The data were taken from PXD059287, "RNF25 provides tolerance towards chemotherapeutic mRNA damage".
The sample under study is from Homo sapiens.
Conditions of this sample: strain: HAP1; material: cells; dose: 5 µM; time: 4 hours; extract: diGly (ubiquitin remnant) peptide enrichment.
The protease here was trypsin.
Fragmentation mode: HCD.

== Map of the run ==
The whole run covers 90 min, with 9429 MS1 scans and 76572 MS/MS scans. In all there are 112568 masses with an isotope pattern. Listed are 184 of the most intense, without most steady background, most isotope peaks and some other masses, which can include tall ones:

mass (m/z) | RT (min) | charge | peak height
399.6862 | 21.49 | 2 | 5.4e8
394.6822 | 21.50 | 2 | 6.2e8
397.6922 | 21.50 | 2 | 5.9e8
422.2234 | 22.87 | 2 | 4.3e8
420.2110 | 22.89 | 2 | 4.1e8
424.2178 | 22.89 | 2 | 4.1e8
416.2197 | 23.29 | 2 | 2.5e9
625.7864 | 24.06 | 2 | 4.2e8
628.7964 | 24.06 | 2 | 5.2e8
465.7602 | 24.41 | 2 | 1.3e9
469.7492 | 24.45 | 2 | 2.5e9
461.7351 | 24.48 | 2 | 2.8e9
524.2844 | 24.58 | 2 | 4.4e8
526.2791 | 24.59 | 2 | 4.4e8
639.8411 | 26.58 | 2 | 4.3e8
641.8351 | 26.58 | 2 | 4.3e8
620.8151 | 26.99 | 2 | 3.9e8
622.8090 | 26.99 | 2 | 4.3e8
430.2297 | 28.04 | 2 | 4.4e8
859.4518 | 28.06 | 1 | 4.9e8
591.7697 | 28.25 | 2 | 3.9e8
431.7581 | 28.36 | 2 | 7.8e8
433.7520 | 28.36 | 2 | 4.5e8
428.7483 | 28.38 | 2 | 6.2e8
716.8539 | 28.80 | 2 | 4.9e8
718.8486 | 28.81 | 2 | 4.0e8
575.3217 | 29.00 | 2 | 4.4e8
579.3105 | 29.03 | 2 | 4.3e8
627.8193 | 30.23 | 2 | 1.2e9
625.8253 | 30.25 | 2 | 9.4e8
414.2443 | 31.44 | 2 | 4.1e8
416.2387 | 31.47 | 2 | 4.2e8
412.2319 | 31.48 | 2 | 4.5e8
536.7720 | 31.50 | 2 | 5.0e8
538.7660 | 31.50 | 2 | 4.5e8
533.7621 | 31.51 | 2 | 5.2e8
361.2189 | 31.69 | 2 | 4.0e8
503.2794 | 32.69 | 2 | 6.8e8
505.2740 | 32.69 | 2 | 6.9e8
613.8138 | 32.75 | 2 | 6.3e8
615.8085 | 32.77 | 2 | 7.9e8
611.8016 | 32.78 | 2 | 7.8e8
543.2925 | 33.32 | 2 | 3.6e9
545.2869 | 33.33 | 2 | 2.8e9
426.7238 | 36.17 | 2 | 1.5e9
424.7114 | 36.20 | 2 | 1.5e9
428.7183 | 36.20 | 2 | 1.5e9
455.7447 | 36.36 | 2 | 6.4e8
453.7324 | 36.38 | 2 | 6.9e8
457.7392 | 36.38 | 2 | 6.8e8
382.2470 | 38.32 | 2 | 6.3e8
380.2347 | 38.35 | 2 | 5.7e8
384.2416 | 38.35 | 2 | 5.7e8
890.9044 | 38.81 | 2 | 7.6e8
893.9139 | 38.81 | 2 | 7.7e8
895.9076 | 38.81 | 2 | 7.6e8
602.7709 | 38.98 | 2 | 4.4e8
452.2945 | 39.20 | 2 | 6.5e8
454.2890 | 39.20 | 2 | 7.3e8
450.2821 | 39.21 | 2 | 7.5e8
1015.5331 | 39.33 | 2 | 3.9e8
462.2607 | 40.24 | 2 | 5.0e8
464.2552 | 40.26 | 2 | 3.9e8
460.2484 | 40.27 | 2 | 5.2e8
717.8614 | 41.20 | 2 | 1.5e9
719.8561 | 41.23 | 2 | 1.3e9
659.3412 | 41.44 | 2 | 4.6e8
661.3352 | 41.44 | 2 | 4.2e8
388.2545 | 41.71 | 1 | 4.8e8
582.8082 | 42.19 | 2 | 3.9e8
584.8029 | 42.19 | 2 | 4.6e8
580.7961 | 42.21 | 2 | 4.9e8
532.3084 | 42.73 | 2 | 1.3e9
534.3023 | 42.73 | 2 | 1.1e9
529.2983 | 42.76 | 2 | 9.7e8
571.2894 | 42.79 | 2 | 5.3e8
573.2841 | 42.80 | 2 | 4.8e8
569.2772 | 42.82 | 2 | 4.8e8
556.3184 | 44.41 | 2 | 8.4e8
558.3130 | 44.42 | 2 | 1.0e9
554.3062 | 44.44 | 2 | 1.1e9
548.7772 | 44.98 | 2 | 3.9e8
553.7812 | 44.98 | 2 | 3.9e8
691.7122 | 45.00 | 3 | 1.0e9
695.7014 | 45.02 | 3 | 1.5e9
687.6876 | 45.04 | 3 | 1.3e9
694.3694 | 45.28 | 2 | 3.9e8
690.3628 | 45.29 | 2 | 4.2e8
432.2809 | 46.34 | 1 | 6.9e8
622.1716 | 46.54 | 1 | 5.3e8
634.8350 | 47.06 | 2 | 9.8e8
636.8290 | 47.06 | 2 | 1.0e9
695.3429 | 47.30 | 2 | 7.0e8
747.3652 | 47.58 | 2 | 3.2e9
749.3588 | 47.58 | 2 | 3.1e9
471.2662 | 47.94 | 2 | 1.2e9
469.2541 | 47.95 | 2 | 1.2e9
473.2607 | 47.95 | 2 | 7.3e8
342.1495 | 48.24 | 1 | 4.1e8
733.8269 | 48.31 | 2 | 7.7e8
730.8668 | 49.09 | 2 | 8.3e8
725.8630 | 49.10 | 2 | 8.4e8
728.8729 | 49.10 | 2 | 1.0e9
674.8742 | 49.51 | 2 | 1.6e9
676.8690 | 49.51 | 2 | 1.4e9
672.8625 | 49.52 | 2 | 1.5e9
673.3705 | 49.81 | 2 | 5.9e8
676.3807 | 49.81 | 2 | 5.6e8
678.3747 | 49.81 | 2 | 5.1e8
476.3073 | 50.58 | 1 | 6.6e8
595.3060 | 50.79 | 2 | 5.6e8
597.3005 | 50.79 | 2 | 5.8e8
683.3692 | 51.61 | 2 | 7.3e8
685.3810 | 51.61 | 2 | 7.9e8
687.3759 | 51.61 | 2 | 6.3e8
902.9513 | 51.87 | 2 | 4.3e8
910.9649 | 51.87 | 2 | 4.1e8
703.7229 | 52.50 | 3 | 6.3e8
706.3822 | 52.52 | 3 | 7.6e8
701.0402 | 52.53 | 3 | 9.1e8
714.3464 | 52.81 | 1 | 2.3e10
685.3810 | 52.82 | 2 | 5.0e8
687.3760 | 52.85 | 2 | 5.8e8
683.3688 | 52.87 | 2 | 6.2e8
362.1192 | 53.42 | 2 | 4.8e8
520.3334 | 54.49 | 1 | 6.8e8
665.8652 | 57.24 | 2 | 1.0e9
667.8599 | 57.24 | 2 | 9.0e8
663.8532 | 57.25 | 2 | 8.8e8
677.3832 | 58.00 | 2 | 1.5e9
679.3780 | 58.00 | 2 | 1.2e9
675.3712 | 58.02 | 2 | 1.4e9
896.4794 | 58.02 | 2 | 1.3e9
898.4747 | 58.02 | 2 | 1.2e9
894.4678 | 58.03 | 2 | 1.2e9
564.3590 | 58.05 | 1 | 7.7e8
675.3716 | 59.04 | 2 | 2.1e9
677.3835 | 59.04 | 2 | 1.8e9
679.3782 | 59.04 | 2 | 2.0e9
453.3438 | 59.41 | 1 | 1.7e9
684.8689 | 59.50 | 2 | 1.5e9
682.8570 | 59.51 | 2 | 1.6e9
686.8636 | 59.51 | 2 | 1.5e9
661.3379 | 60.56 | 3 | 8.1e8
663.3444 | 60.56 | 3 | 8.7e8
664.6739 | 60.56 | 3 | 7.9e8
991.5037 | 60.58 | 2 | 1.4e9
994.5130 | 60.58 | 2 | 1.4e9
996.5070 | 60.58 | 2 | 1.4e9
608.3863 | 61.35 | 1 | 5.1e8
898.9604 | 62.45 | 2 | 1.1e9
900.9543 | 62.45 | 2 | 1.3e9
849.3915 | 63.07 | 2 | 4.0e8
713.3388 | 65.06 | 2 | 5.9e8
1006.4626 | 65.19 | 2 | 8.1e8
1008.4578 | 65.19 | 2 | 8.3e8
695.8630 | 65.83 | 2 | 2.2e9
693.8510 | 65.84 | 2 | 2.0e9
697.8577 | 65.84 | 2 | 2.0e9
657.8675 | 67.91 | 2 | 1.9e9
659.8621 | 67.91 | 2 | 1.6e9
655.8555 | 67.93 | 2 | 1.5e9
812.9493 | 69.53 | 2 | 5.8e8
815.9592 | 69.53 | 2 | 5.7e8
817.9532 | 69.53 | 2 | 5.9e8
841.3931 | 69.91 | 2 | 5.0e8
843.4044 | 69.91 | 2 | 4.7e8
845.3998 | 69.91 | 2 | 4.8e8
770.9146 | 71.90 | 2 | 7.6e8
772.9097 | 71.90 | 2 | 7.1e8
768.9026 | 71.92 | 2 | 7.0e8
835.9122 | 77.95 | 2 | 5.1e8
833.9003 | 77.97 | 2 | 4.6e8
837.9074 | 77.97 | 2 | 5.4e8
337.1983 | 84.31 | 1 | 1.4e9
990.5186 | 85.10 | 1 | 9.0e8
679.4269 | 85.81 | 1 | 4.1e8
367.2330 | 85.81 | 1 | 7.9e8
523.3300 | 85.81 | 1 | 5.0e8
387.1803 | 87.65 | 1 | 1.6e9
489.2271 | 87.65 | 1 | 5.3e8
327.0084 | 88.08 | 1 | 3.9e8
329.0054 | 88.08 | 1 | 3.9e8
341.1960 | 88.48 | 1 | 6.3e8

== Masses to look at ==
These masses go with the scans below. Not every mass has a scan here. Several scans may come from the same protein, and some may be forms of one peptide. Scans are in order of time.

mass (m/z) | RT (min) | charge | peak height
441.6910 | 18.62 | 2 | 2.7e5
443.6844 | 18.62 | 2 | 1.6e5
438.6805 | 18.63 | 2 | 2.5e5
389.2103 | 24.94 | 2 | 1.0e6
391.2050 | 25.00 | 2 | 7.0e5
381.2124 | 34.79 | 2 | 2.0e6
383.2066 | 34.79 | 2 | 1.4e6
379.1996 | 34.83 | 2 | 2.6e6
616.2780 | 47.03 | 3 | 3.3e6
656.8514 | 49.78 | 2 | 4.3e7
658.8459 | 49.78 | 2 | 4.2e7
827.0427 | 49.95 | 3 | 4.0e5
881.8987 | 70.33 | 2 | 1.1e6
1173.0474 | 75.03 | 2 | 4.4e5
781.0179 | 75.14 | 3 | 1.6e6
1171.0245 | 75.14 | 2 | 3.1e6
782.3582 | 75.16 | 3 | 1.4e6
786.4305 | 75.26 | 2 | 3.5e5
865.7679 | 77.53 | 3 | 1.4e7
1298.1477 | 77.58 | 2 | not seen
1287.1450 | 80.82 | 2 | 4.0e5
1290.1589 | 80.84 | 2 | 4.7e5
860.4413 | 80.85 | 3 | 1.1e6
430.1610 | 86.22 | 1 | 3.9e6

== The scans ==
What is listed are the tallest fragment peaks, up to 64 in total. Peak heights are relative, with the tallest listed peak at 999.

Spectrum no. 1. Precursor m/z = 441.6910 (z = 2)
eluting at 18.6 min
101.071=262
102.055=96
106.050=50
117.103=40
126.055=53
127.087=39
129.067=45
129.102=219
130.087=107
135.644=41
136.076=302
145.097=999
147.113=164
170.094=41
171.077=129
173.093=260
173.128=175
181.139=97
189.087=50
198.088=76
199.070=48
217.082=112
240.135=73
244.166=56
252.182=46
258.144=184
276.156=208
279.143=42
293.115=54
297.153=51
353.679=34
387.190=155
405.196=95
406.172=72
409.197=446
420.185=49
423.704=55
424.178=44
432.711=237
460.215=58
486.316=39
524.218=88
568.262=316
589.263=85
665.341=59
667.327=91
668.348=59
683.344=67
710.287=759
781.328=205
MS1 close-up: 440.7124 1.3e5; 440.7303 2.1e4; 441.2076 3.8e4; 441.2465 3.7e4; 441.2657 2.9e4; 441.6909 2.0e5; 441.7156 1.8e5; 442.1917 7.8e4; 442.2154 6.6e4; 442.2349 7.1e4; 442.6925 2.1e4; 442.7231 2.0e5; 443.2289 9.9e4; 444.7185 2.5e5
Fragment matches: {"y1 +R[+6.0201]": 181.139, "y2 +C[+125.0477]": 409.197, "y3 +D": 524.218, "y5 +GE": 710.287, "y6 +A": 781.328, "b2 +TA": 173.093, "a2": 145.097, "int(AG-CO)": 101.071, "int(AG)": 129.067, "immonium E": 102.055}
Rank 1: TAGEDC[+125.0477]R[+6.0201]
Assignment confidence: 0.80
Protein: GrpE protein homolog 2, mitochondrial (GRPEL2, Q8TAA5), if the peptide is right

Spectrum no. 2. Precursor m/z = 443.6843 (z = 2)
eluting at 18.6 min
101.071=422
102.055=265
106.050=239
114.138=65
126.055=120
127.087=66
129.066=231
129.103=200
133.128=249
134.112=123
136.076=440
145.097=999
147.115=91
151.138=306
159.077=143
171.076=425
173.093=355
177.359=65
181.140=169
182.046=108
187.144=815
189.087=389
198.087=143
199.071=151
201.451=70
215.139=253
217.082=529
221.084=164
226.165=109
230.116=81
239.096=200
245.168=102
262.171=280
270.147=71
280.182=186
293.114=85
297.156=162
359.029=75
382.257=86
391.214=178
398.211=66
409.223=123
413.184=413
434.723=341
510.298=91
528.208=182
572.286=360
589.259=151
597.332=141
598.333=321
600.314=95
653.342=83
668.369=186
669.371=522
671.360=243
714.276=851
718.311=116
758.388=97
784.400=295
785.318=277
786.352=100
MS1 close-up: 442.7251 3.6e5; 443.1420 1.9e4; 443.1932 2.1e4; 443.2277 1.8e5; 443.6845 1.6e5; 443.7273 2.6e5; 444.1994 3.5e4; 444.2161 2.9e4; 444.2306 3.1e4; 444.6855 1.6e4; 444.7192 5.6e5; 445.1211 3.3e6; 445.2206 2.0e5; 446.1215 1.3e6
Fragment matches: {"y2 +C[+125.0477]R[+10.0083]": 413.184, "y3 +D": 528.208, "y5 +GE": 714.276, "y6 +A": 785.318, "b2 +TA": 173.093, "b3 +G": 230.116, "a2": 145.097, "immonium E": 102.055}
Rank 1: TAGEDC[+125.0477]R[+10.0083]
Assignment confidence: 0.65
Protein: GrpE protein homolog 2, mitochondrial (GRPEL2, Q8TAA5), if the peptide is right

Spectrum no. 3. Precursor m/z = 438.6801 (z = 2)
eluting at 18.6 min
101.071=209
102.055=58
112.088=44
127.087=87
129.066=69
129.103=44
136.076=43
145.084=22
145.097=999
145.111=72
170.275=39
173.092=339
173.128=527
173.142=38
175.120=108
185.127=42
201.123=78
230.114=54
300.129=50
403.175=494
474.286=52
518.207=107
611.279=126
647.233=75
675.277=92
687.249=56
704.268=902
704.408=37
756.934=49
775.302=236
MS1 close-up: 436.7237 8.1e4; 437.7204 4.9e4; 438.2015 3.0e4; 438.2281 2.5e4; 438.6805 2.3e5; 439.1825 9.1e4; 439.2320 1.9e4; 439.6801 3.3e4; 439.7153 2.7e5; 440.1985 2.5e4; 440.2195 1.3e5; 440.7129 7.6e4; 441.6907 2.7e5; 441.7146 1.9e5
Fragment matches: {"y1 +R": 175.120, "y2 +C[+125.0477]": 403.175, "y3 +D": 518.207, "y5 +GE": 704.268, "y6 +A": 775.302, "b2 +TA": 173.092, "b3 +G": 230.114, "y5-NH3": 687.249, "a2": 145.097, "int(AG-CO)": 101.071, "int(AG)": 129.066, "immonium E": 102.055, "immonium R-NH3": 112.088}
Rank 1: TAGEDC[+125.0477]R
Assignment confidence: 0.90
Protein: GrpE protein homolog 2, mitochondrial (GRPEL2, Q8TAA5)

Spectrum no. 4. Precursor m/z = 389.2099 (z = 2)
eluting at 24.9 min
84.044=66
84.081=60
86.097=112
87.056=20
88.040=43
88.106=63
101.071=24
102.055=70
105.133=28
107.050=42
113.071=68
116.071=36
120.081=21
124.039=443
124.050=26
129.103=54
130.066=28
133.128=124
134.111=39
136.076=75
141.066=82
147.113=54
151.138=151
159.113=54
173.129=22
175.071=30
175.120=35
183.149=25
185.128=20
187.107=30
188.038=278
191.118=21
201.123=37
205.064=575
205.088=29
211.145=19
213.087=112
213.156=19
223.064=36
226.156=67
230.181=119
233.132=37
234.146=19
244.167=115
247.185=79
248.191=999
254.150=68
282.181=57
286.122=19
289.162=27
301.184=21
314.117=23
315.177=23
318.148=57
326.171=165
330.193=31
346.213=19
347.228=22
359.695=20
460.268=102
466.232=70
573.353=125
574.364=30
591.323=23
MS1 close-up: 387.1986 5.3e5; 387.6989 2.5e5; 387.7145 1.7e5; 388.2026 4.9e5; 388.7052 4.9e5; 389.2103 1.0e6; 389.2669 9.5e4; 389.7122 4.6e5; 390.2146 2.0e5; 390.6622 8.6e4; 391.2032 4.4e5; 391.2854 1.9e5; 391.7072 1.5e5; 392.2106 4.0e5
Fragment matches: {"y1 +K(+4.03)": 151.138, "y2 +P": 248.191, "y4 +PD": 460.268, "y5 +L": 573.353, "b2 +GM(+15.99)": 205.064, "b3 +L": 318.148, "y1-H2O": 133.128, "y1-NH3": 134.111, "y2-H2O": 230.181, "b2-CH4SO": 141.066, "b3-CH4SO": 254.150, "b5-CH4SO": 466.232, "int(LPD)": 326.171, "immonium L/I": 86.097, "immonium D": 88.040}
Rank 1: GM(+15.99)LPDPK(+4.03)
Assignment confidence: 0.98
Protein: ADP/ATP translocase 2 (SLC25A5, P05141) (or a close relative)

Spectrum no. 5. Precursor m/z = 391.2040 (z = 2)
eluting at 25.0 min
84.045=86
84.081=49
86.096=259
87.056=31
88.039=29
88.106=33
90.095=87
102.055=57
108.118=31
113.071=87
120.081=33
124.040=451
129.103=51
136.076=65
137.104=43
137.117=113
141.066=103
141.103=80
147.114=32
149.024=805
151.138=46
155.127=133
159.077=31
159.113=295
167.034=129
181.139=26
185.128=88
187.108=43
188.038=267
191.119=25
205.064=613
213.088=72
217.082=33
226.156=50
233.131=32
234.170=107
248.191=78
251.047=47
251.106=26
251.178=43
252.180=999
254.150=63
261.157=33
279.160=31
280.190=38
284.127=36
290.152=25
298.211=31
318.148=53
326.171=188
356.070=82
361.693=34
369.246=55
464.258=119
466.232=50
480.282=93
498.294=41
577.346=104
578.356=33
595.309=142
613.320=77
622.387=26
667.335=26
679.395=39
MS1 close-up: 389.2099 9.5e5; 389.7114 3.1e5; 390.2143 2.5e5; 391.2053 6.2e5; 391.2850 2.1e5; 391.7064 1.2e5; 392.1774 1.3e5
Against scan 4, the neutral mass is about 3.99 Da heavier. Recurring here: scan 4's b2 and b3. Shifted by that mass: scan 4's y1 to 155.127, y2 to 252.180, y4 to 464.258, y5 to 577.346.
Fragment matches: {"y1 +K(+8.01)": 155.127, "y2 +P": 252.180, "y4 +PD": 464.258, "y5 +L": 577.346, "b2 +GM(+15.99)": 205.064, "b3 +L": 318.148, "y1-H2O": 137.117, "y2-H2O": 234.170, "b2-CH4SO": 141.066, "b3-CH4SO": 254.150, "b5-CH4SO": 466.232, "a3": 290.152, "int(LPD)": 326.171, "immonium L/I": 86.096, "immonium D": 88.039}
Rank 1: GM(+15.99)LPDPK(+8.01)
Assignment confidence: 0.98
Protein: ADP/ATP translocase 2 (SLC25A5, P05141) (or a close relative)

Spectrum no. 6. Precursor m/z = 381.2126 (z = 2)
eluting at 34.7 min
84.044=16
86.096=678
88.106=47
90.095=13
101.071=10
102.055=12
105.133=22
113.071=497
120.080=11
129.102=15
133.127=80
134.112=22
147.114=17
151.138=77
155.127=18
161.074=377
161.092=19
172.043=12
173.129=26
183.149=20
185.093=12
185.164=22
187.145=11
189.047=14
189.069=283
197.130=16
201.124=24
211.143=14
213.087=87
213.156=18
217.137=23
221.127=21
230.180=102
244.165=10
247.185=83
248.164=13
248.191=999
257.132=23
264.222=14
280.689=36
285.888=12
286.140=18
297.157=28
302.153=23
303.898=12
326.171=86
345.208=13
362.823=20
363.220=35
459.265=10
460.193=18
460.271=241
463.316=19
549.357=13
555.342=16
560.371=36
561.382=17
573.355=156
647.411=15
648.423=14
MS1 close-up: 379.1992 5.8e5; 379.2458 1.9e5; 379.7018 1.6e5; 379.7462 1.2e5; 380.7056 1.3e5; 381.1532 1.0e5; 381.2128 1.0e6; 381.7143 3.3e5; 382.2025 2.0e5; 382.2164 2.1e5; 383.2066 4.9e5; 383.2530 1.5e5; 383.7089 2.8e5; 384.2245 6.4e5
Relative to scan 4, the neutral mass is about 15.99 Da lighter. Shared peaks include that scan's y1, y2, y4 and y5. Shifted by that mass: that scan's b2 to 189.069, b3 to 302.153.
Fragment matches: {"y1 +K(+4.03)": 151.138, "y2 +P": 248.191, "y3 +D": 363.220, "y4 +P": 460.271, "y5 +L": 573.355, "b2 +GM": 189.069, "b3 +L": 302.153, "y1-H2O": 133.127, "y1-NH3": 134.112, "y2-H2O": 230.180, "y3-H2O": 345.208, "y5-H2O": 555.342, "a2": 161.074, "int(LP-CO)": 183.149, "int(PD-CO)": 185.093, "int(LP)": 211.143, "int(PD)": 213.087, "int(LPD)": 326.171, "immonium L/I": 86.096}
Rank 1: GMLPDPK(+4.03)
Assignment confidence: 0.99
Protein: ADP/ATP translocase 2 (SLC25A5, P05141) (or a close relative)

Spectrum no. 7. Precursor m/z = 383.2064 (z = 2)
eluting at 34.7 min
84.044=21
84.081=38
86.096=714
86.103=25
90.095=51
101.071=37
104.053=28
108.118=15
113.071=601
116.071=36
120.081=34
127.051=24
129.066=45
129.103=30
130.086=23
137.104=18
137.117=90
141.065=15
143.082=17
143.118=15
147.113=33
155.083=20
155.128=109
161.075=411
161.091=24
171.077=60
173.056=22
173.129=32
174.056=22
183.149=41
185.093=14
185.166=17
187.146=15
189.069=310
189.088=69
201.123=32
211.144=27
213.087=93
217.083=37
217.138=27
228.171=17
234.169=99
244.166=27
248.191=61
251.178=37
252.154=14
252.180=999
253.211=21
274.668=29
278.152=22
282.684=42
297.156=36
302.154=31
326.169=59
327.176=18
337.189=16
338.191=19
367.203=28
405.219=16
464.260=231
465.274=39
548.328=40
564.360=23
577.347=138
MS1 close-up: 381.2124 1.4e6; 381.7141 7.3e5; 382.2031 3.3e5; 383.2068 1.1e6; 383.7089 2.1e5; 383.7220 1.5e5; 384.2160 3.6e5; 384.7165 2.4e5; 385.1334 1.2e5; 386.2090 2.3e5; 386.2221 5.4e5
Against scan 5, the neutral mass is about 16.00 Da lighter. The peaks in common include that scan's y1, y2, y4 and y5. Moved by the same mass: scan 5's b2 to 189.069, b3 to 302.154.
Fragment matches: {"y1 +K(+8.01)": 155.128, "y2 +P": 252.180, "y4 +PD": 464.260, "y5 +L": 577.347, "b2 +GM": 189.069, "b3 +L": 302.154, "y1-H2O": 137.117, "y2-H2O": 234.169, "a2": 161.075, "int(LP-CO)": 183.149, "int(PD-CO)": 185.093, "int(LP)": 211.144, "int(PD)": 213.087, "int(LPD)": 326.169, "immonium L/I": 86.096, "immonium M": 104.053}
Rank 1: GMLPDPK(+8.01)
Assignment confidence: 0.98
Protein: ADP/ATP translocase 2 (SLC25A5, P05141) (or a close relative)

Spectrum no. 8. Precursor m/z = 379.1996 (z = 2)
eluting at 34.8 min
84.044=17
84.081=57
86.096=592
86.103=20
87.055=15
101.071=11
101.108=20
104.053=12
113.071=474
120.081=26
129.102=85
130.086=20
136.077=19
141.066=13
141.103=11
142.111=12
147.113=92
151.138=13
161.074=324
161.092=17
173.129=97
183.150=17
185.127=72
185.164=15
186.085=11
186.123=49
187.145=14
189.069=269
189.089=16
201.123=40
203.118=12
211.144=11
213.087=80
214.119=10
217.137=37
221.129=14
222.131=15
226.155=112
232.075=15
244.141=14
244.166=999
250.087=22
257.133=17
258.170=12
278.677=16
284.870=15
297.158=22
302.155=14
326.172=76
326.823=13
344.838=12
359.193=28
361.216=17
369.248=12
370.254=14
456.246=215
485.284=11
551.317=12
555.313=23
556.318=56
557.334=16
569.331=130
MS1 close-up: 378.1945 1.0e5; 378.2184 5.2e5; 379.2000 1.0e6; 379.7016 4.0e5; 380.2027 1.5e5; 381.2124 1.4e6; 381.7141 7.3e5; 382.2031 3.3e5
Relative to scan 6, this peptide measures about 4.03 Da lighter. Shared peaks include scan 6's b2 and b3. Shifted by that mass: scan 6's y1 to 147.113, y2 to 244.166, y3 to 359.193, y4 to 456.246, y5 to 569.331.
Fragment matches: {"y1 +K": 147.113, "y2 +P": 244.166, "y3 +D": 359.193, "y4 +P": 456.246, "y5 +L": 569.331, "b2 +GM": 189.069, "b3 +L": 302.155, "y1-H2O": 129.102, "y1-NH3": 130.086, "y2-H2O": 226.155, "y5-H2O": 551.317, "a2": 161.074, "int(LP-CO)": 183.150, "int(LP)": 211.144, "int(PD)": 213.087, "int(LPD)": 326.172, "immonium K-NH3": 84.081, "immonium L/I": 86.096, "immonium K": 101.108, "immonium M": 104.053}
Rank 1: GMLPDPK
Assignment confidence: 0.99
Protein: ADP/ATP translocase 2 (SLC25A5, P05141) (or a close relative)

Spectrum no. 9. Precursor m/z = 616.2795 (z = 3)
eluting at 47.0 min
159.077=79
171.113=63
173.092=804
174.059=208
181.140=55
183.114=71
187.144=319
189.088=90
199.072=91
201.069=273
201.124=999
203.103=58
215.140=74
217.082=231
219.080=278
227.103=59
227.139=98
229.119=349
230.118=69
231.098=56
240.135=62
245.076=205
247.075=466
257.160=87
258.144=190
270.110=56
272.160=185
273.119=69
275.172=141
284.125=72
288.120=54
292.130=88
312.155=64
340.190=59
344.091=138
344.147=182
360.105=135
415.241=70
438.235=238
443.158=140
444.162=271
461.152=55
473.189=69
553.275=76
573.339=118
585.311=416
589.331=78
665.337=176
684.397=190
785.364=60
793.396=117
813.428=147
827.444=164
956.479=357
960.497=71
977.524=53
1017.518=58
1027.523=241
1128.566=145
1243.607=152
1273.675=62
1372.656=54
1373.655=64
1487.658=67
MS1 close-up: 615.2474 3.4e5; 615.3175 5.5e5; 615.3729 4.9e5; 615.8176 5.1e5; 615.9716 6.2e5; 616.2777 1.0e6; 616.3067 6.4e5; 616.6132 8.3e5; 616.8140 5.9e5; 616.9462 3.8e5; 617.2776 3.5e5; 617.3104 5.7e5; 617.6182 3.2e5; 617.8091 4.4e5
Fragment matches: {"y2 +QK": 275.172, "y3 +Y": 438.235, "y4 +F": 585.311, "y5 +K(+114.04)": 827.444, "y6 +E": 956.479, "y7 +A": 1027.523, "y8 +T": 1128.566, "y9 +D": 1243.607, "y10 +E": 1372.656, "y11 +D": 1487.658, "b2 +MD": 247.075, "y2-H2O": 257.160, "y2-NH3": 258.144, "a2": 219.080, "int(DTA-H2O)": 270.110, "int(DTA)": 288.120, "int(DLD)": 344.147, "int(DED)": 360.105, "int(DEDT)": 461.152, "int(DLDE)": 473.189, "int(K(+114.04)FY)": 553.275, "y10 isotope": 1373.655}
Rank 1: MDLDEDTAEK(+114.04)FYQK
Assignment confidence: 0.99
Protein: 3-keto-steroid reductase/17-beta-hydroxysteroid dehydrogenase 7 (HSD17B7, P56937)

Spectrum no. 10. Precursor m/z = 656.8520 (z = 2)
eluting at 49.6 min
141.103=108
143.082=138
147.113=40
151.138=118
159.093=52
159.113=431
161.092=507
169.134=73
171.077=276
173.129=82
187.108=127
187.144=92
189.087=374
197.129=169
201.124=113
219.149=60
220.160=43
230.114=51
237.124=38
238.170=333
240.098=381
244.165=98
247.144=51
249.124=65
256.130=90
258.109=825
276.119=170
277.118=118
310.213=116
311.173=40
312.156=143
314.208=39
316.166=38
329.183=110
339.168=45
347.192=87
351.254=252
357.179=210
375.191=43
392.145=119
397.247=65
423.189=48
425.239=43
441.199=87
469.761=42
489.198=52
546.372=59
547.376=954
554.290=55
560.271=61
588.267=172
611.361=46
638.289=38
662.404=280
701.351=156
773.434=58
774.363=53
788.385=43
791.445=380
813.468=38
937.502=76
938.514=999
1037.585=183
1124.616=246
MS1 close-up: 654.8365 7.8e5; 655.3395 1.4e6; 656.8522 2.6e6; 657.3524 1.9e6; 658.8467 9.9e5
Fragment matches: {"y1 +K(+4.03)": 151.138, "y2 +S": 238.170, "y3 +I": 351.254, "y5 +PV": 547.376, "y6 +D": 662.404, "y7 +E": 791.445, "y8 +F": 938.514, "y8++": 469.761, "y9 +V": 1037.585, "y10 +S": 1124.616, "b2 +TS": 189.087, "b3 +S": 276.119, "b4 +V": 375.191, "y2-H2O": 220.160, "y7-H2O": 773.434, "b2-H2O": 171.077, "b3-H2O": 258.109, "b4-H2O": 357.179, "a2": 161.092, "a4": 347.192, "int(SV-CO)": 159.113, "int(PV-CO)": 169.134, "int(IS-CO)": 173.129, "int(SV)": 187.108, "int(PV)": 197.129, "int(IS)": 201.124, "int(VF-CO)": 219.149, "int(VF)": 247.144, "int(FE-CO)": 249.124, "int(FE)": 277.118, "int(PVI)": 310.213, "int(DPV)": 312.156, "int(FED)": 392.145, "int(PVIS)": 397.247, "int(DPVI)": 425.239, "int(EDPV)": 441.199, "int(FEDP)": 489.198}
Rank 1: TSSVFEDPVISK(+4.03)
Assignment confidence: 0.99
Protein: Small ribosomal subunit protein uS7m (MRPS7, Q9Y2R9)

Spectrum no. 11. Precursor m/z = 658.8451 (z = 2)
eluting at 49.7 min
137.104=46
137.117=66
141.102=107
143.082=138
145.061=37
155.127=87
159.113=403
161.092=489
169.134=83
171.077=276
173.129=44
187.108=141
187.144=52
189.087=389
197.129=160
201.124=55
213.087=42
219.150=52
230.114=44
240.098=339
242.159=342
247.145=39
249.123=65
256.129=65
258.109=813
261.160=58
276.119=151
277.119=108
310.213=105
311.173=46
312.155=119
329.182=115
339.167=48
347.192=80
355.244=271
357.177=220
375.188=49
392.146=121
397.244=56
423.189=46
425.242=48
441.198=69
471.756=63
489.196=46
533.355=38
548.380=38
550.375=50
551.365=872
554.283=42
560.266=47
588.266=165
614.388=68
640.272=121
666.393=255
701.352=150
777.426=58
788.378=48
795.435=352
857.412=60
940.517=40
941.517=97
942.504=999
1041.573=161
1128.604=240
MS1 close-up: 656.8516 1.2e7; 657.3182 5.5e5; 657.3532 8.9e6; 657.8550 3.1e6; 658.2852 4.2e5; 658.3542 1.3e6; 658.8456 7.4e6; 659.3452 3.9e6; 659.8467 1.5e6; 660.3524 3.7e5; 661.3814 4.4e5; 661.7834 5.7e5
Relative to scan 10, the neutral mass is about 3.99 Da heavier. Recurring here: that scan's b2, b3 and b4. Shifted by that mass: scan 10's y1 to 155.127, y2 to 242.159, y3 to 355.244, y5 to 551.365, y6 to 666.393.
Fragment matches: {"y1 +K(+8.01)": 155.127, "y2 +S": 242.159, "y3 +I": 355.244, "y5 +PV": 551.365, "y6 +D": 666.393, "y7 +E": 795.435, "y8 +F": 942.504, "y8++": 471.756, "y9 +V": 1041.573, "y10 +S": 1128.604, "b2 +TS": 189.087, "b3 +S": 276.119, "b4 +V": 375.188, "y1-H2O": 137.117, "y5-H2O": 533.355, "y7-H2O": 777.426, "b2-H2O": 171.077, "b3-H2O": 258.109, "b4-H2O": 357.177, "a2": 161.092, "a4": 347.192, "int(SV-CO)": 159.113, "int(PV-CO)": 169.134, "int(IS-CO)": 173.129, "int(SV)": 187.108, "int(PV)": 197.129, "int(IS)": 201.124, "int(DP)": 213.087, "int(VF-CO)": 219.150, "int(VF)": 247.145, "int(FE-CO)": 249.123, "int(FE)": 277.119, "int(PVI)": 310.213, "int(DPV)": 312.155, "int(FED)": 392.146, "int(PVIS)": 397.244, "int(DPVI)": 425.242, "int(EDPV)": 441.198, "int(FEDP)": 489.196}
Rank 1: TSSVFEDPVISK(+8.01)
Assignment confidence: 0.99
Protein: Small ribosomal subunit protein uS7m (MRPS7, Q9Y2R9)

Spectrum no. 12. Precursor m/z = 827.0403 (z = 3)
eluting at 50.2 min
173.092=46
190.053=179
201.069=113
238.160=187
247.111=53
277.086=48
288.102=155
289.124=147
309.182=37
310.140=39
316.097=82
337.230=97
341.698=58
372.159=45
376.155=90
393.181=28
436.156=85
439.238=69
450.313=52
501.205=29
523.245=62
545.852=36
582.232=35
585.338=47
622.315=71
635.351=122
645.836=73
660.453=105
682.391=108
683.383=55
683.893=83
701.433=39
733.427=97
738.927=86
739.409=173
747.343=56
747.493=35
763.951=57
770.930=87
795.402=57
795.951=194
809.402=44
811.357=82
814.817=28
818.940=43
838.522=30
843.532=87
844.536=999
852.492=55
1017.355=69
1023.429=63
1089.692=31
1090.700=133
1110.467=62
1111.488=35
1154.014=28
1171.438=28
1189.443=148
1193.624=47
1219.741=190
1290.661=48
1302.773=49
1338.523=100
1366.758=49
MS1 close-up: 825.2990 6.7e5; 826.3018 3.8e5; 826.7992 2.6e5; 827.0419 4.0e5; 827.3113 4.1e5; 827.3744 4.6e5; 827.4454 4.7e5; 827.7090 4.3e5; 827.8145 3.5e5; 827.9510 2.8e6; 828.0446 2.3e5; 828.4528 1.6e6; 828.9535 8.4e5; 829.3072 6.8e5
Fragment matches: {"y5": 585.338, "y6 +P": 682.391, "y6++": 341.698, "y7 +G": 739.409, "y8 +L": 852.492, "y11 +PDE": 1193.624, "y12 +P": 1290.661, "y12++": 645.836, "y20++": 1154.014, "b2 +TA": 173.092, "b10": 1189.443, "b10-H2O": 1171.438}
Rank 1: TAGEDC[+125.0477]RSEDPPDELGPPLAER
Assignment confidence: 0.90
Protein: GrpE protein homolog 2, mitochondrial (GRPEL2, Q8TAA5)

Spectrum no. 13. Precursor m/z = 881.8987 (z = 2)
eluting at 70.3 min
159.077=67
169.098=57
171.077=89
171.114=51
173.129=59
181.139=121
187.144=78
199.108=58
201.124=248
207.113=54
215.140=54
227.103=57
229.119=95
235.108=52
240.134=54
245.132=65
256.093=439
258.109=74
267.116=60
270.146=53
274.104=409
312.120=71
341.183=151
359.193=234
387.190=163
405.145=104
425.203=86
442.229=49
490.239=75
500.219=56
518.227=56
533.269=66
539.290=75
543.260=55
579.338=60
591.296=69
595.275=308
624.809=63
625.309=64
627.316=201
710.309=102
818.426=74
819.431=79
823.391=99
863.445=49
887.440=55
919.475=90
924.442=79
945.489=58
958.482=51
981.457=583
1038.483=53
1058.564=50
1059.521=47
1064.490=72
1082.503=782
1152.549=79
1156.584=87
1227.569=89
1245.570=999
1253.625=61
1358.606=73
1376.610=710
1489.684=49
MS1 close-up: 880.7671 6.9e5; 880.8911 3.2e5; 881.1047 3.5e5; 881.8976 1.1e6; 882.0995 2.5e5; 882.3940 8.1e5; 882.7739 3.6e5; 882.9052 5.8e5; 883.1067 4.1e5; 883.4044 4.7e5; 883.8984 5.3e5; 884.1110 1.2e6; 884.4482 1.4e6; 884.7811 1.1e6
Fragment matches: {"y1 +R[+6.0201]": 181.139, "y3 +C[+125.0477]W": 595.275, "y4 +D": 710.309, "y5 +L": 823.391, "y6 +T": 924.442, "y7 +G": 981.457, "y8 +T": 1082.503, "y9 +Y": 1245.570, "y10 +M": 1376.610, "y11 +I": 1489.684, "b2 +GT": 159.077, "b3 +D": 274.104, "b4 +I": 387.190, "b5 +M": 518.227, "y8-H2O": 1064.490, "y9-H2O": 1227.569, "y10-H2O": 1358.606, "b3-H2O": 256.093, "b5-H2O": 500.219, "a4": 359.193, "int(TL-CO)": 187.144, "int(DI-CO)": 201.124, "int(TL)": 215.140, "int(DI)": 229.119, "int(IM)": 245.132}
Rank 1: GTDIMYTGTLDC[+125.0477]WR[+6.0201]
Assignment confidence: 0.90
Protein: ADP/ATP translocase 2 (SLC25A5, P05141)

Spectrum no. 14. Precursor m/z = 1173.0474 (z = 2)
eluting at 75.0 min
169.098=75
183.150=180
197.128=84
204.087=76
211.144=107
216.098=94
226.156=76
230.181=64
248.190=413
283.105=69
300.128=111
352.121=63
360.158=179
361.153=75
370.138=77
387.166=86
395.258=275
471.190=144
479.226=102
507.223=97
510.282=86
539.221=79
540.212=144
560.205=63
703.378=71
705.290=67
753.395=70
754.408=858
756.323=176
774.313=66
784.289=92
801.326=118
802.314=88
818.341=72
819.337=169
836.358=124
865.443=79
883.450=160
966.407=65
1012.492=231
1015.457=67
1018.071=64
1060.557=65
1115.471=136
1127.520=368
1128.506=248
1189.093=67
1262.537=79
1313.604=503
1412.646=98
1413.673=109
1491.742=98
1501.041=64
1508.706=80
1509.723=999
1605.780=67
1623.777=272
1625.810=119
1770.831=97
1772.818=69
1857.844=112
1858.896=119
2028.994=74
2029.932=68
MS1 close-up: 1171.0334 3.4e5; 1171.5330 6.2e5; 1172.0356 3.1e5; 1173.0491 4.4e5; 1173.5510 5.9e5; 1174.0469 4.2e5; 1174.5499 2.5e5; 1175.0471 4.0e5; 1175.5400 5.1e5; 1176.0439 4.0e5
Fragment matches: {"y2 +PK(+4.03)": 248.190, "y3 +F": 395.258, "y4 +D": 510.282, "y6 +PF": 754.408, "y7 +E": 883.450, "y8 +E": 1012.492, "y9 +D": 1127.520, "y10 +W": 1313.604, "y11 +V": 1412.646, "y12 +P": 1509.723, "y13 +N": 1623.777, "y14 +F": 1770.831, "y15 +S": 1857.844, "b8": 836.358, "y2-H2O": 230.181, "y7-H2O": 865.443, "b5-NH3": 471.190, "b7-NH3": 705.290, "b8-H2O": 818.341, "b8-NH3": 819.337, "b10-NH3": 1015.457, "int(PV)": 197.128, "int(SQ)": 216.098, "int(QGN)": 300.128, "int(PFD)": 360.158, "int(PFDF)": 507.223, "int(PVWDEE)": 756.323}
Rank 1: TSQGNSFNPVWDEEPFDFPK(+4.03)
Assignment confidence: 0.90
Protein: 1-phosphatidylinositol 4,5-bisphosphate phosphodiesterase beta-3 (PLCB3, Q01970)

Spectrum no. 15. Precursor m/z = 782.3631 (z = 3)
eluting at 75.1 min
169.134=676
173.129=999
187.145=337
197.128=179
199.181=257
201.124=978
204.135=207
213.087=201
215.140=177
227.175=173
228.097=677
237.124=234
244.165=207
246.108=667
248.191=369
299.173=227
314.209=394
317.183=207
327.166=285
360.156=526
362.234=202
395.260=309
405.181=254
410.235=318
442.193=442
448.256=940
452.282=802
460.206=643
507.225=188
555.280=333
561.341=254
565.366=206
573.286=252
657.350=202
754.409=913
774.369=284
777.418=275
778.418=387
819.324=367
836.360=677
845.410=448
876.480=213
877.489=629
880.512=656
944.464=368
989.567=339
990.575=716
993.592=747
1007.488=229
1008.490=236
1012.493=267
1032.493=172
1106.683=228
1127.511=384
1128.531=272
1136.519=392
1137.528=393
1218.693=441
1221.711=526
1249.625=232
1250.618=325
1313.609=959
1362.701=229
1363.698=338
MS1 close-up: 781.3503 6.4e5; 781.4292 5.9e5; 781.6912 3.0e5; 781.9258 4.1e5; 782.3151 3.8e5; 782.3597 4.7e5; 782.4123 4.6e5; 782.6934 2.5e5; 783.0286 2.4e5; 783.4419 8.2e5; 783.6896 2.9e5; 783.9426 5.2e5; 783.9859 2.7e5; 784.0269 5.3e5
The same neutral mass as scan 14, in a different charge state and at about the same time. Recurring here: that scan's b8, y2, y3, y6, y8, y9 and y10.
Fragment matches: {"y2 +PK(+4.03)": 248.191, "y3 +F": 395.260, "y5 +FD": 657.350, "y6 +P": 754.409, "y8 +EE": 1012.493, "y9 +D": 1127.511, "y10 +W": 1313.609, "b8": 836.360, "b10 +PV": 1032.493, "b8-NH3": 819.324}
Rank 1: TSQGNSFNPVWDEEPFDFPK(+4.03)
Assignment confidence: 0.90
Protein: 1-phosphatidylinositol 4,5-bisphosphate phosphodiesterase beta-3 (PLCB3, Q01970)

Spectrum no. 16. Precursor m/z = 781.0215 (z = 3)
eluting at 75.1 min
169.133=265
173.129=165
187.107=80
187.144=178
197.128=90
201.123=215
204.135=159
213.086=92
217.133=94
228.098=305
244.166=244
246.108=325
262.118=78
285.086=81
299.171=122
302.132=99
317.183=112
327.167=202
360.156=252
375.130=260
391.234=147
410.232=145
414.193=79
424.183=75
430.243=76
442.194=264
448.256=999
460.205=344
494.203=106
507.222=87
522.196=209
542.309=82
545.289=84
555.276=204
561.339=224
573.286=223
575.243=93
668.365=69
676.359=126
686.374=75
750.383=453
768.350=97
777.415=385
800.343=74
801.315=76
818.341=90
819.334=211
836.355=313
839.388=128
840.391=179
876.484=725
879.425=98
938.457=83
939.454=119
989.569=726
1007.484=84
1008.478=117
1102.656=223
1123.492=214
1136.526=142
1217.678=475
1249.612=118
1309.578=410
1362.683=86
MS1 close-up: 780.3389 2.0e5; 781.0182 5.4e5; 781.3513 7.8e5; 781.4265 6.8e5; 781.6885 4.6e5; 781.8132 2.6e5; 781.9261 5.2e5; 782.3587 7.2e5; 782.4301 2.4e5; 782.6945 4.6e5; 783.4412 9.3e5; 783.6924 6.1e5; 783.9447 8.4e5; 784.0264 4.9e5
Relative to scan 15, the neutral mass is about 4.02 Da lighter. Recurring here: scan 15's b8. Shifted by that mass: that scan's y2 to 244.166, y3 to 391.234, y6 to 750.383, y9 to 1123.492, y10 to 1309.578.
Fragment matches: {"y2 +PK": 244.166, "y3 +F": 391.234, "y5++ +FD": 327.167, "y6 +P": 750.383, "y7 +E": 879.425, "y9 +DE": 1123.492, "y10 +W": 1309.578, "b6": 575.243, "b8 +FN": 836.355, "b8-H2O": 818.341, "b8-NH3": 819.334, "int(PFD)": 360.156, "int(PFDF)": 507.222}
Rank 1: TSQGNSFNPVWDEEPFDFPK
Assignment confidence: 0.98
Protein: 1-phosphatidylinositol 4,5-bisphosphate phosphodiesterase beta-3 (PLCB3, Q01970)
Likely also present: TGSVDIIVTDLPFGK (2+), giving y2 204.135, b3 246.108, y4 448.256, b5 460.205, y5 561.339, b6 573.286, b7 686.374, y7 777.415, y8 876.484, y9 989.569, y10 1102.656, y11 1217.678

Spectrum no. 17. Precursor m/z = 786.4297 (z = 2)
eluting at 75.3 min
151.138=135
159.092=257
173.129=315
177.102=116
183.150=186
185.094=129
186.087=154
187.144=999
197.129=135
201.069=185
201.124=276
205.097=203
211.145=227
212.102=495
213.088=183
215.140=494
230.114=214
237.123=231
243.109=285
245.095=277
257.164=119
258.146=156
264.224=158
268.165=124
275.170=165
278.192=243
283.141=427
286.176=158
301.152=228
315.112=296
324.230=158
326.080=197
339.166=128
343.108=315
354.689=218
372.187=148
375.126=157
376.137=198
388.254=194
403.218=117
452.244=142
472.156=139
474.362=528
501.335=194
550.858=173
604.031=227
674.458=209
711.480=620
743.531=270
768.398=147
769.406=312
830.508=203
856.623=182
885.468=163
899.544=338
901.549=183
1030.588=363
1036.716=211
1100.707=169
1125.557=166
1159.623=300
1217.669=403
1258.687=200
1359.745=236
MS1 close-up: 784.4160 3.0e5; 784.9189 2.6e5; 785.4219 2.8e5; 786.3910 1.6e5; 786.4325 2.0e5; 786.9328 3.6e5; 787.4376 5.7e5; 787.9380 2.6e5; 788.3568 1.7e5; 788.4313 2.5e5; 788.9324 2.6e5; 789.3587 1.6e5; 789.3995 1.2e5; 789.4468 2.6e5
Fragment matches: {"y1 +K[+4.0251]": 151.138, "y2 +L": 264.224, "y4 +PI": 474.362, "y7 +GLV": 743.531, "y8 +I": 856.623, "y10 +PM[+15.9949]": 1100.707, "y10++": 550.858, "b2 +NC[+125.0477]": 343.108, "b3 +E": 472.156, "y10-CH4SO": 1036.716, "b2-NH3": 326.080, "a2": 315.112}
Rank 1: NC[+125.0477]EPM[+15.9949]IGLVPILK[+4.0251]
Assignment confidence: 0.80
Protein: Small ribosomal subunit protein uS7m (MRPS7, Q9Y2R9), if the peptide is right

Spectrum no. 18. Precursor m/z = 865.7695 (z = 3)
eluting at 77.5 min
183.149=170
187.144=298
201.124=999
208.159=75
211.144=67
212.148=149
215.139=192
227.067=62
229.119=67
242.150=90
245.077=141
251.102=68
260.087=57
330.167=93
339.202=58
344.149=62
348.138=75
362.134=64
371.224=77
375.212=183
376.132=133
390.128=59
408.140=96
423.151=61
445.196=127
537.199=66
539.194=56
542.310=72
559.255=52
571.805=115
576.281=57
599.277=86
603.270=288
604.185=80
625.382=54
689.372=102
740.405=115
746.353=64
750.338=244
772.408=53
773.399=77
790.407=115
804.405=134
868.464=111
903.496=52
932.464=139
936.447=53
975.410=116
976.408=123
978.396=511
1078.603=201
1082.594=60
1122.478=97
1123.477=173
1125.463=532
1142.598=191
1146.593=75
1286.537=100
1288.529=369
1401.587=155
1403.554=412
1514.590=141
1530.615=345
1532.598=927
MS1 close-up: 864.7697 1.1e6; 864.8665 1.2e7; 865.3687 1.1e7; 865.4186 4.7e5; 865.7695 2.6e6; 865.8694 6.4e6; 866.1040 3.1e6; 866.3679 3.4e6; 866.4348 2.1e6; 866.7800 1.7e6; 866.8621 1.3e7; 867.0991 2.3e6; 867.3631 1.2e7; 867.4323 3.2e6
Fragment matches: {"y4": 542.310, "y5 +F": 689.372, "y6 +D": 804.405, "y7 +Q": 932.464, "y9 +PL": 1142.598, "y9++": 571.805, "b2 +TI": 215.139, "b7": 790.407, "b8 +I": 903.496, "y5-CH4SO": 625.382, "y6-CH4SO": 740.405, "y7-CH4SO": 868.464, "y9-CH4SO": 1078.603, "b7-H2O": 772.408, "a2": 187.144}
Rank 1: TILQGNYIQYSGDPLQDFTLM(+15.99)R(+6.02)
Assignment confidence: 0.90
Protein: CCAAT/enhancer-binding protein zeta (CEBPZ, Q03701)

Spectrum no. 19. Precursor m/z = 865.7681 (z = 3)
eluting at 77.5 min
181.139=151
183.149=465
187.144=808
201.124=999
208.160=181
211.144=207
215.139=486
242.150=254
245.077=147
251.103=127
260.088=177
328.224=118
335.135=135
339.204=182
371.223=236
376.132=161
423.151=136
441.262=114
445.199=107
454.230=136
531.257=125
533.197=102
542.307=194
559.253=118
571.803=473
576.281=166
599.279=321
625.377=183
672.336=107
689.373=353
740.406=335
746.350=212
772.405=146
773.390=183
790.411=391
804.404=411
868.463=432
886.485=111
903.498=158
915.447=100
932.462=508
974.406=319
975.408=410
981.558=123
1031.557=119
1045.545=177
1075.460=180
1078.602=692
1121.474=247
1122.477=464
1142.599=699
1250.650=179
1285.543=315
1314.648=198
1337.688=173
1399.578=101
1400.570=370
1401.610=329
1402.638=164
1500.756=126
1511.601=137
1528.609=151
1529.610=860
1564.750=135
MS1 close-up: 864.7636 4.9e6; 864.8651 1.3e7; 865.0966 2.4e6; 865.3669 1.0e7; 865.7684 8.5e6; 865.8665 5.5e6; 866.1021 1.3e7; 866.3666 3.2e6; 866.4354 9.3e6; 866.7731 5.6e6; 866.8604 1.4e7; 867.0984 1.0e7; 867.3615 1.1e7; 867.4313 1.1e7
The same precursor as scan 18 and at about the same time. Recurring here: that scan's b7, b8, y4, y5, y6, y7, y9 and y9++.
Fragment matches: {"y1 +R(+6.02)": 181.139, "y3 +LM(+15.99)": 441.262, "y4 +T": 542.307, "y5 +F": 689.373, "y6 +D": 804.404, "y7 +Q": 932.462, "y8 +L": 1045.545, "y9 +P": 1142.599, "y9++": 571.803, "y11 +GD": 1314.648, "y13 +YS": 1564.750, "b2 +TI": 215.139, "b3 +L": 328.224, "b7": 790.411, "b8 +I": 903.498, "b9 +Q": 1031.557, "y5-CH4SO": 625.377, "y6-CH4SO": 740.406, "y7-CH4SO": 868.463, "y9-CH4SO": 1078.602, "y11-CH4SO": 1250.650, "y12-CH4SO": 1337.688, "b7-H2O": 772.405, "b7-NH3": 773.390, "a2": 187.144, "int(SGD)": 260.088, "int(GNY)": 335.135, "int(PLQ)": 339.204, "int(YSGD)": 423.151, "int(DPLQ)": 454.230}
Rank 1: TILQGNYIQYSGDPLQDFTLM(+15.99)R(+6.02)
Assignment confidence: 0.99
Protein: CCAAT/enhancer-binding protein zeta (CEBPZ, Q03701)

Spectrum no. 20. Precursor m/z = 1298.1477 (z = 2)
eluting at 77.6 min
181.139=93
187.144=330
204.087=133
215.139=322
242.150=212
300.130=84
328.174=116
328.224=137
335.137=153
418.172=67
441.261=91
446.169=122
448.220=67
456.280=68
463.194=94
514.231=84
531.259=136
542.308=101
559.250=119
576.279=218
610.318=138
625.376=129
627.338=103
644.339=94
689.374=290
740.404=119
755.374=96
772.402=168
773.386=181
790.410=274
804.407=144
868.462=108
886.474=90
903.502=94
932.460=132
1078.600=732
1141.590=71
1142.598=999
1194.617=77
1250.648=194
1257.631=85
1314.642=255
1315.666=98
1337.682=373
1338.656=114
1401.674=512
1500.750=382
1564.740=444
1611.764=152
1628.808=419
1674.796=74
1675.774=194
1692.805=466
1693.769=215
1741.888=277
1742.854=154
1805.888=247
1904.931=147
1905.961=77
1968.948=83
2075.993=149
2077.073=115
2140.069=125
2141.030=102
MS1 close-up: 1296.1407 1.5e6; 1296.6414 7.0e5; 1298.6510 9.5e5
The same neutral mass as scan 19, at another charge and at about the same time. The peaks in common include scan 19's y3, y4, y5, y6, y7, y9, y11 and y13.
Fragment matches: {"y1 +R(+6.02)": 181.139, "y2 +M(+15.99)": 328.174, "y3 +L": 441.261, "y4 +T": 542.308, "y5 +F": 689.374, "y6 +D": 804.407, "y7 +Q": 932.460, "y9 +PL": 1142.598, "y10 +D": 1257.631, "y11 +G": 1314.642, "y12 +S": 1401.674, "y13 +Y": 1564.740, "y14 +Q": 1692.805, "y15 +I": 1805.888, "y16 +Y": 1968.948, "b2 +TI": 215.139, "b3 +L": 328.224, "b4 +Q": 456.280, "b6 +GN": 627.338, "b7 +Y": 790.410, "b8 +I": 903.502, "b10 +QY": 1194.617, "b12 +SG": 1338.656, "y5-CH4SO": 625.376, "y6-CH4SO": 740.404, "y7-CH4SO": 868.462, "y9-CH4SO": 1078.600, "y11-CH4SO": 1250.648, "y12-CH4SO": 1337.682, "y13-CH4SO": 1500.750, "y14-CH4SO": 1628.808, "y14-H2O": 1674.796, "y14-NH3": 1675.774, "y15-CH4SO": 1741.888, "b6-NH3": 610.318, "b7-H2O": 772.402, "b7-NH3": 773.386, "b8-NH3": 886.474, "a2": 187.144, "int(LQ)": 242.150, "int(QGN)": 300.130, "int(GNY)": 335.137, "int(GNYI)": 448.220, "int(QGNY)": 463.194}
Rank 1: TILQGNYIQYSGDPLQDFTLM(+15.99)R(+6.02)
Assignment confidence: 0.99
Protein: CCAAT/enhancer-binding protein zeta (CEBPZ, Q03701)

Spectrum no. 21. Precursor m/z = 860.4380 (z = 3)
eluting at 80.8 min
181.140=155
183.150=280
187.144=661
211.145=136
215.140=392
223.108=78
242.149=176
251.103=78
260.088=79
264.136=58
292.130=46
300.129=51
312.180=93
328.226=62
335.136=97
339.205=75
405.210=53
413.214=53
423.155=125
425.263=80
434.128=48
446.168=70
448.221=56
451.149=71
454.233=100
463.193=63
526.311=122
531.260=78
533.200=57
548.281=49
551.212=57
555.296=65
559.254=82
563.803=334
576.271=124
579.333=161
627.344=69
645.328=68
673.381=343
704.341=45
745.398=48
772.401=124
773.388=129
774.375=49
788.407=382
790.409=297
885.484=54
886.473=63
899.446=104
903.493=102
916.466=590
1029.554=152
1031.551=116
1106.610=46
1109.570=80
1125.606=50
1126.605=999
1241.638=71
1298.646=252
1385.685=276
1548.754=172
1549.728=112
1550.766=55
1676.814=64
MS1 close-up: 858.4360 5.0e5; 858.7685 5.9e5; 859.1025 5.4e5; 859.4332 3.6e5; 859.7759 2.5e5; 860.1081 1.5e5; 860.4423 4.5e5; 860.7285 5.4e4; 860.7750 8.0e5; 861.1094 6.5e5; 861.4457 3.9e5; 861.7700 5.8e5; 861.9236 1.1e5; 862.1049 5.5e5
Against scan 20, this peptide measures about 15.99 Da lighter. The peaks in common include scan 20's b2, b3, b6, b7, b8 and y1. Moved by the same mass: that scan's y2 to 312.180, y3 to 425.263, y4 to 526.311, y5 to 673.381, y6 to 788.407.
Fragment matches: {"y1 +R(+6.02)": 181.140, "y2 +M": 312.180, "y3 +L": 425.263, "y4 +T": 526.311, "y5 +F": 673.381, "y6 +D": 788.407, "y7 +Q": 916.466, "y8 +L": 1029.554, "y9 +P": 1126.605, "y9++": 563.803, "y10 +D": 1241.638, "y11 +G": 1298.646, "y12 +S": 1385.685, "y13 +Y": 1548.754, "y14 +Q": 1676.814, "b2 +TI": 215.140, "b3 +L": 328.226, "b6 +QGN": 627.344, "b7 +Y": 790.409, "b8 +I": 903.493, "b9 +Q": 1031.551, "b14": 1550.766, "y7-NH3": 899.446, "y9-NH3": 1109.570, "y9-NH3++": 555.296, "b7-H2O": 772.401, "b7-NH3": 773.388, "b8-H2O": 885.484, "b8-NH3": 886.473, "a2": 187.144, "int(PL-CO)": 183.150, "int(PL)": 211.145, "int(YS-CO)": 223.108, "int(LQ)": 242.149, "int(YS)": 251.103, "int(SGD)": 260.088, "int(QY-CO)": 264.136, "int(QY)": 292.130, "int(QGN)": 300.129, "int(GNY)": 335.136, "int(PLQ)": 339.205, "int(LQGN)": 413.214, "int(YSGD)": 423.155, "int(GNYI)": 448.221, "int(DPLQ)": 454.233, "int(QGNY)": 463.193}
Rank 1: TILQGNYIQYSGDPLQDFTLMR(+6.02)
Assignment confidence: 0.99
Protein: CCAAT/enhancer-binding protein zeta (CEBPZ, Q03701)

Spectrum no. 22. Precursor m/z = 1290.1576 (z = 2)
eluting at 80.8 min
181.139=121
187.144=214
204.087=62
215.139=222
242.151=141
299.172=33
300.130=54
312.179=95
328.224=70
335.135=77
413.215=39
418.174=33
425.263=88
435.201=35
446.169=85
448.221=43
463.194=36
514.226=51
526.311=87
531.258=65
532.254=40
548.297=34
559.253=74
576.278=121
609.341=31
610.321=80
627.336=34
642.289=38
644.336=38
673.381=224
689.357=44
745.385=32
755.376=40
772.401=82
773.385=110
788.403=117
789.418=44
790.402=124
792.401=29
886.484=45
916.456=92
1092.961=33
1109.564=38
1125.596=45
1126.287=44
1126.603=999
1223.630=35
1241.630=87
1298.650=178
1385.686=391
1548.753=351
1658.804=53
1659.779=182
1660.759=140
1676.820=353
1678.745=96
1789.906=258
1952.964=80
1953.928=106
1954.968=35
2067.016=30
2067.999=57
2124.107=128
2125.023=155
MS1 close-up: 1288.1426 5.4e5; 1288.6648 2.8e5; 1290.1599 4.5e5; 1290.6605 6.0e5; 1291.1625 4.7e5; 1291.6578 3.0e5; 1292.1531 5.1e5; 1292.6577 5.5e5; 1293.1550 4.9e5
Same neutral mass as scan 21, at another charge and at about the same time. Recurring here: scan 21's y6, y7, y9, y10, y11, y12, y13 and y14.
Fragment matches: {"y1 +R(+6.02)": 181.139, "y2 +M": 312.179, "y3 +L": 425.263, "y4 +T": 526.311, "y5 +F": 673.381, "y6 +D": 788.403, "y7 +Q": 916.456, "y9 +PL": 1126.603, "y10 +D": 1241.630, "y11 +G": 1298.650, "y12 +S": 1385.686, "y13 +Y": 1548.753, "y14 +Q": 1676.820, "y15 +I": 1789.906, "y16 +Y": 1952.964, "y17 +N": 2067.016, "b2 +TI": 215.139, "b3 +L": 328.224, "b6 +QGN": 627.336, "b7 +Y": 790.402, "y9-NH3": 1109.564, "y10-H2O": 1223.630, "y14-H2O": 1658.804, "y14-NH3": 1659.779, "b6-H2O": 609.341, "b6-NH3": 610.321, "b7-H2O": 772.401, "b7-NH3": 773.385, "a2": 187.144, "int(LQ)": 242.151, "int(LQG)": 299.172, "int(QGN)": 300.130, "int(GNY)": 335.135, "int(LQGN)": 413.215, "int(GNYI)": 448.221, "int(QGNY)": 463.194}
Rank 1: TILQGNYIQYSGDPLQDFTLMR(+6.02)
Assignment confidence: 0.99
Protein: CCAAT/enhancer-binding protein zeta (CEBPZ, Q03701)

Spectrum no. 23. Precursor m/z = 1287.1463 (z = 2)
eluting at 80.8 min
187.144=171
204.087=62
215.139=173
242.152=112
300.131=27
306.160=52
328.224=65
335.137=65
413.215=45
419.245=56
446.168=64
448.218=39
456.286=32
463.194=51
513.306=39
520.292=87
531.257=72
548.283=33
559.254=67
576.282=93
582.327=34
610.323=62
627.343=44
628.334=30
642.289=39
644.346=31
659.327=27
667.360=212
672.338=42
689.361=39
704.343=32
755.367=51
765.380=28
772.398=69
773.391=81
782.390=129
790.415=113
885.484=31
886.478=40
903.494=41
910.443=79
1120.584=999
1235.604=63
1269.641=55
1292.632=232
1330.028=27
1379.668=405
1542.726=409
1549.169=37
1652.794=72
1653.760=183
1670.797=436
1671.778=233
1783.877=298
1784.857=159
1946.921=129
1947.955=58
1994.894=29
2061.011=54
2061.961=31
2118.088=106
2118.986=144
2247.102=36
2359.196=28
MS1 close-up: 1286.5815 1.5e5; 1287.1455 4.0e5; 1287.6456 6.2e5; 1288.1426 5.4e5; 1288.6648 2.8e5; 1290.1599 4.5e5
Relative to scan 21, this peptide measures about 6.01 Da lighter. Shared peaks include that scan's b2, b3, b6, b7 and b8. Moved by the same mass: that scan's y2 to 306.160, y3 to 419.245, y4 to 520.292, y5 to 667.360, y6 to 782.390.
Fragment matches: {"y2 +MR": 306.160, "y3 +L": 419.245, "y4 +T": 520.292, "y5 +F": 667.360, "y6 +D": 782.390, "y7 +Q": 910.443, "y9 +PL": 1120.584, "y10 +D": 1235.604, "y11 +G": 1292.632, "y12 +S": 1379.668, "y13 +Y": 1542.726, "y14 +Q": 1670.797, "y15 +I": 1783.877, "y16 +Y": 1946.921, "y17 +N": 2061.011, "b2 +TI": 215.139, "b3 +L": 328.224, "b4 +Q": 456.286, "b5 +G": 513.306, "b6 +N": 627.343, "b7 +Y": 790.415, "b8 +I": 903.494, "y14-H2O": 1652.794, "y14-NH3": 1653.760, "b6-NH3": 610.323, "b7-H2O": 772.398, "b7-NH3": 773.391, "b8-H2O": 885.484, "b8-NH3": 886.478, "a2": 187.144, "int(LQ)": 242.152, "int(QGN)": 300.131, "int(GNY)": 335.137, "int(LQGN)": 413.215, "int(GNYI)": 448.218, "int(QGNY)": 463.194}
Rank 1: TILQGNYIQYSGDPLQDFTLMR
Assignment confidence: 0.99
Protein: CCAAT/enhancer-binding protein zeta (CEBPZ, Q03701)

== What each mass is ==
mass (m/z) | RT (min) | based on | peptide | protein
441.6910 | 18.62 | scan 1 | TAGEDC[+125.0477]R[+6.0201] (uncertain) | GRPEL2, if the peptide is right
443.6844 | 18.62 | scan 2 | TAGEDC[+125.0477]R[+10.0083] (uncertain) | GRPEL2, if the peptide is right
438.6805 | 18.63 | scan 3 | TAGEDC[+125.0477]R | GRPEL2
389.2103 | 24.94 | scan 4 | GM(+15.99)LPDPK(+4.03) | SLC25A5 (or a close relative)
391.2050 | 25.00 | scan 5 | GM(+15.99)LPDPK(+8.01) | SLC25A5 (or a close relative)
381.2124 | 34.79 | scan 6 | GMLPDPK(+4.03) | SLC25A5 (or a close relative)
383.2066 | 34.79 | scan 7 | GMLPDPK(+8.01) | SLC25A5 (or a close relative)
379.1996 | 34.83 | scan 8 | GMLPDPK | SLC25A5 (or a close relative)
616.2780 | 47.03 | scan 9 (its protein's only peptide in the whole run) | MDLDEDTAEK(+114.04)FYQK | HSD17B7 (rests on one peptide)
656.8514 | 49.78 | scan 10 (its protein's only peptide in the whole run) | TSSVFEDPVISK(+4.03) | MRPS7 (rests on one peptide)
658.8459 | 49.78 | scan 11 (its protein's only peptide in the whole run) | TSSVFEDPVISK(+8.01) | MRPS7 (rests on one peptide)
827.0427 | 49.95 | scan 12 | TAGEDC[+125.0477]RSEDPPDELGPPLAER | GRPEL2
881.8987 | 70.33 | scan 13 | GTDIMYTGTLDC[+125.0477]WR[+6.0201] | SLC25A5
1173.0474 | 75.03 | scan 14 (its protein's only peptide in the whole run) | TSQGNSFNPVWDEEPFDFPK(+4.03) | PLCB3 (rests on one peptide)
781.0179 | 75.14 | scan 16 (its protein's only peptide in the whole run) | TSQGNSFNPVWDEEPFDFPK | PLCB3 (rests on one peptide)
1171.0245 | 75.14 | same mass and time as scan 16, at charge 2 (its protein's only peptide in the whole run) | TSQGNSFNPVWDEEPFDFPK | PLCB3 (rests on one peptide)
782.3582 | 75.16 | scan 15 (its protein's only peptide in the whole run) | TSQGNSFNPVWDEEPFDFPK(+4.03) | PLCB3 (rests on one peptide)
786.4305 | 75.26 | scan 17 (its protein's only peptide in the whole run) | NC[+125.0477]EPM[+15.9949]IGLVPILK[+4.0251] (uncertain) | MRPS7, if the peptide is right (rests on one peptide)
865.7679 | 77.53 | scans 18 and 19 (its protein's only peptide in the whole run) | TILQGNYIQYSGDPLQDFTLM(+15.99)R(+6.02) | CEBPZ (rests on one peptide)
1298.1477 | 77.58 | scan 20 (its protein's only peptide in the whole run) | TILQGNYIQYSGDPLQDFTLM(+15.99)R(+6.02) | CEBPZ (rests on one peptide)
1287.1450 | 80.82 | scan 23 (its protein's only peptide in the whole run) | TILQGNYIQYSGDPLQDFTLMR | CEBPZ (rests on one peptide)
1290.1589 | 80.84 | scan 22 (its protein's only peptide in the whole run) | TILQGNYIQYSGDPLQDFTLMR(+6.02) | CEBPZ (rests on one peptide)
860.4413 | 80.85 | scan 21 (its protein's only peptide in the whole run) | TILQGNYIQYSGDPLQDFTLMR(+6.02) | CEBPZ (rests on one peptide)
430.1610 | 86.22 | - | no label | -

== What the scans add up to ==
- Scans 3 and 12: 2 peptides of GrpE protein homolog 2, mitochondrial (GRPEL2, Q8TAA5). These scans cover residues 39-60 of its 225 residues. Scans 1 and 2 may belong here too.
- Scans 4, 5, 6, 7, 8 and 13: 2 peptides of ADP/ATP translocase 2 (SLC25A5, P05141). These scans cover residues 200-206 and 246-259 of its 298 residues. 1 of the peptides could also come from a close relative.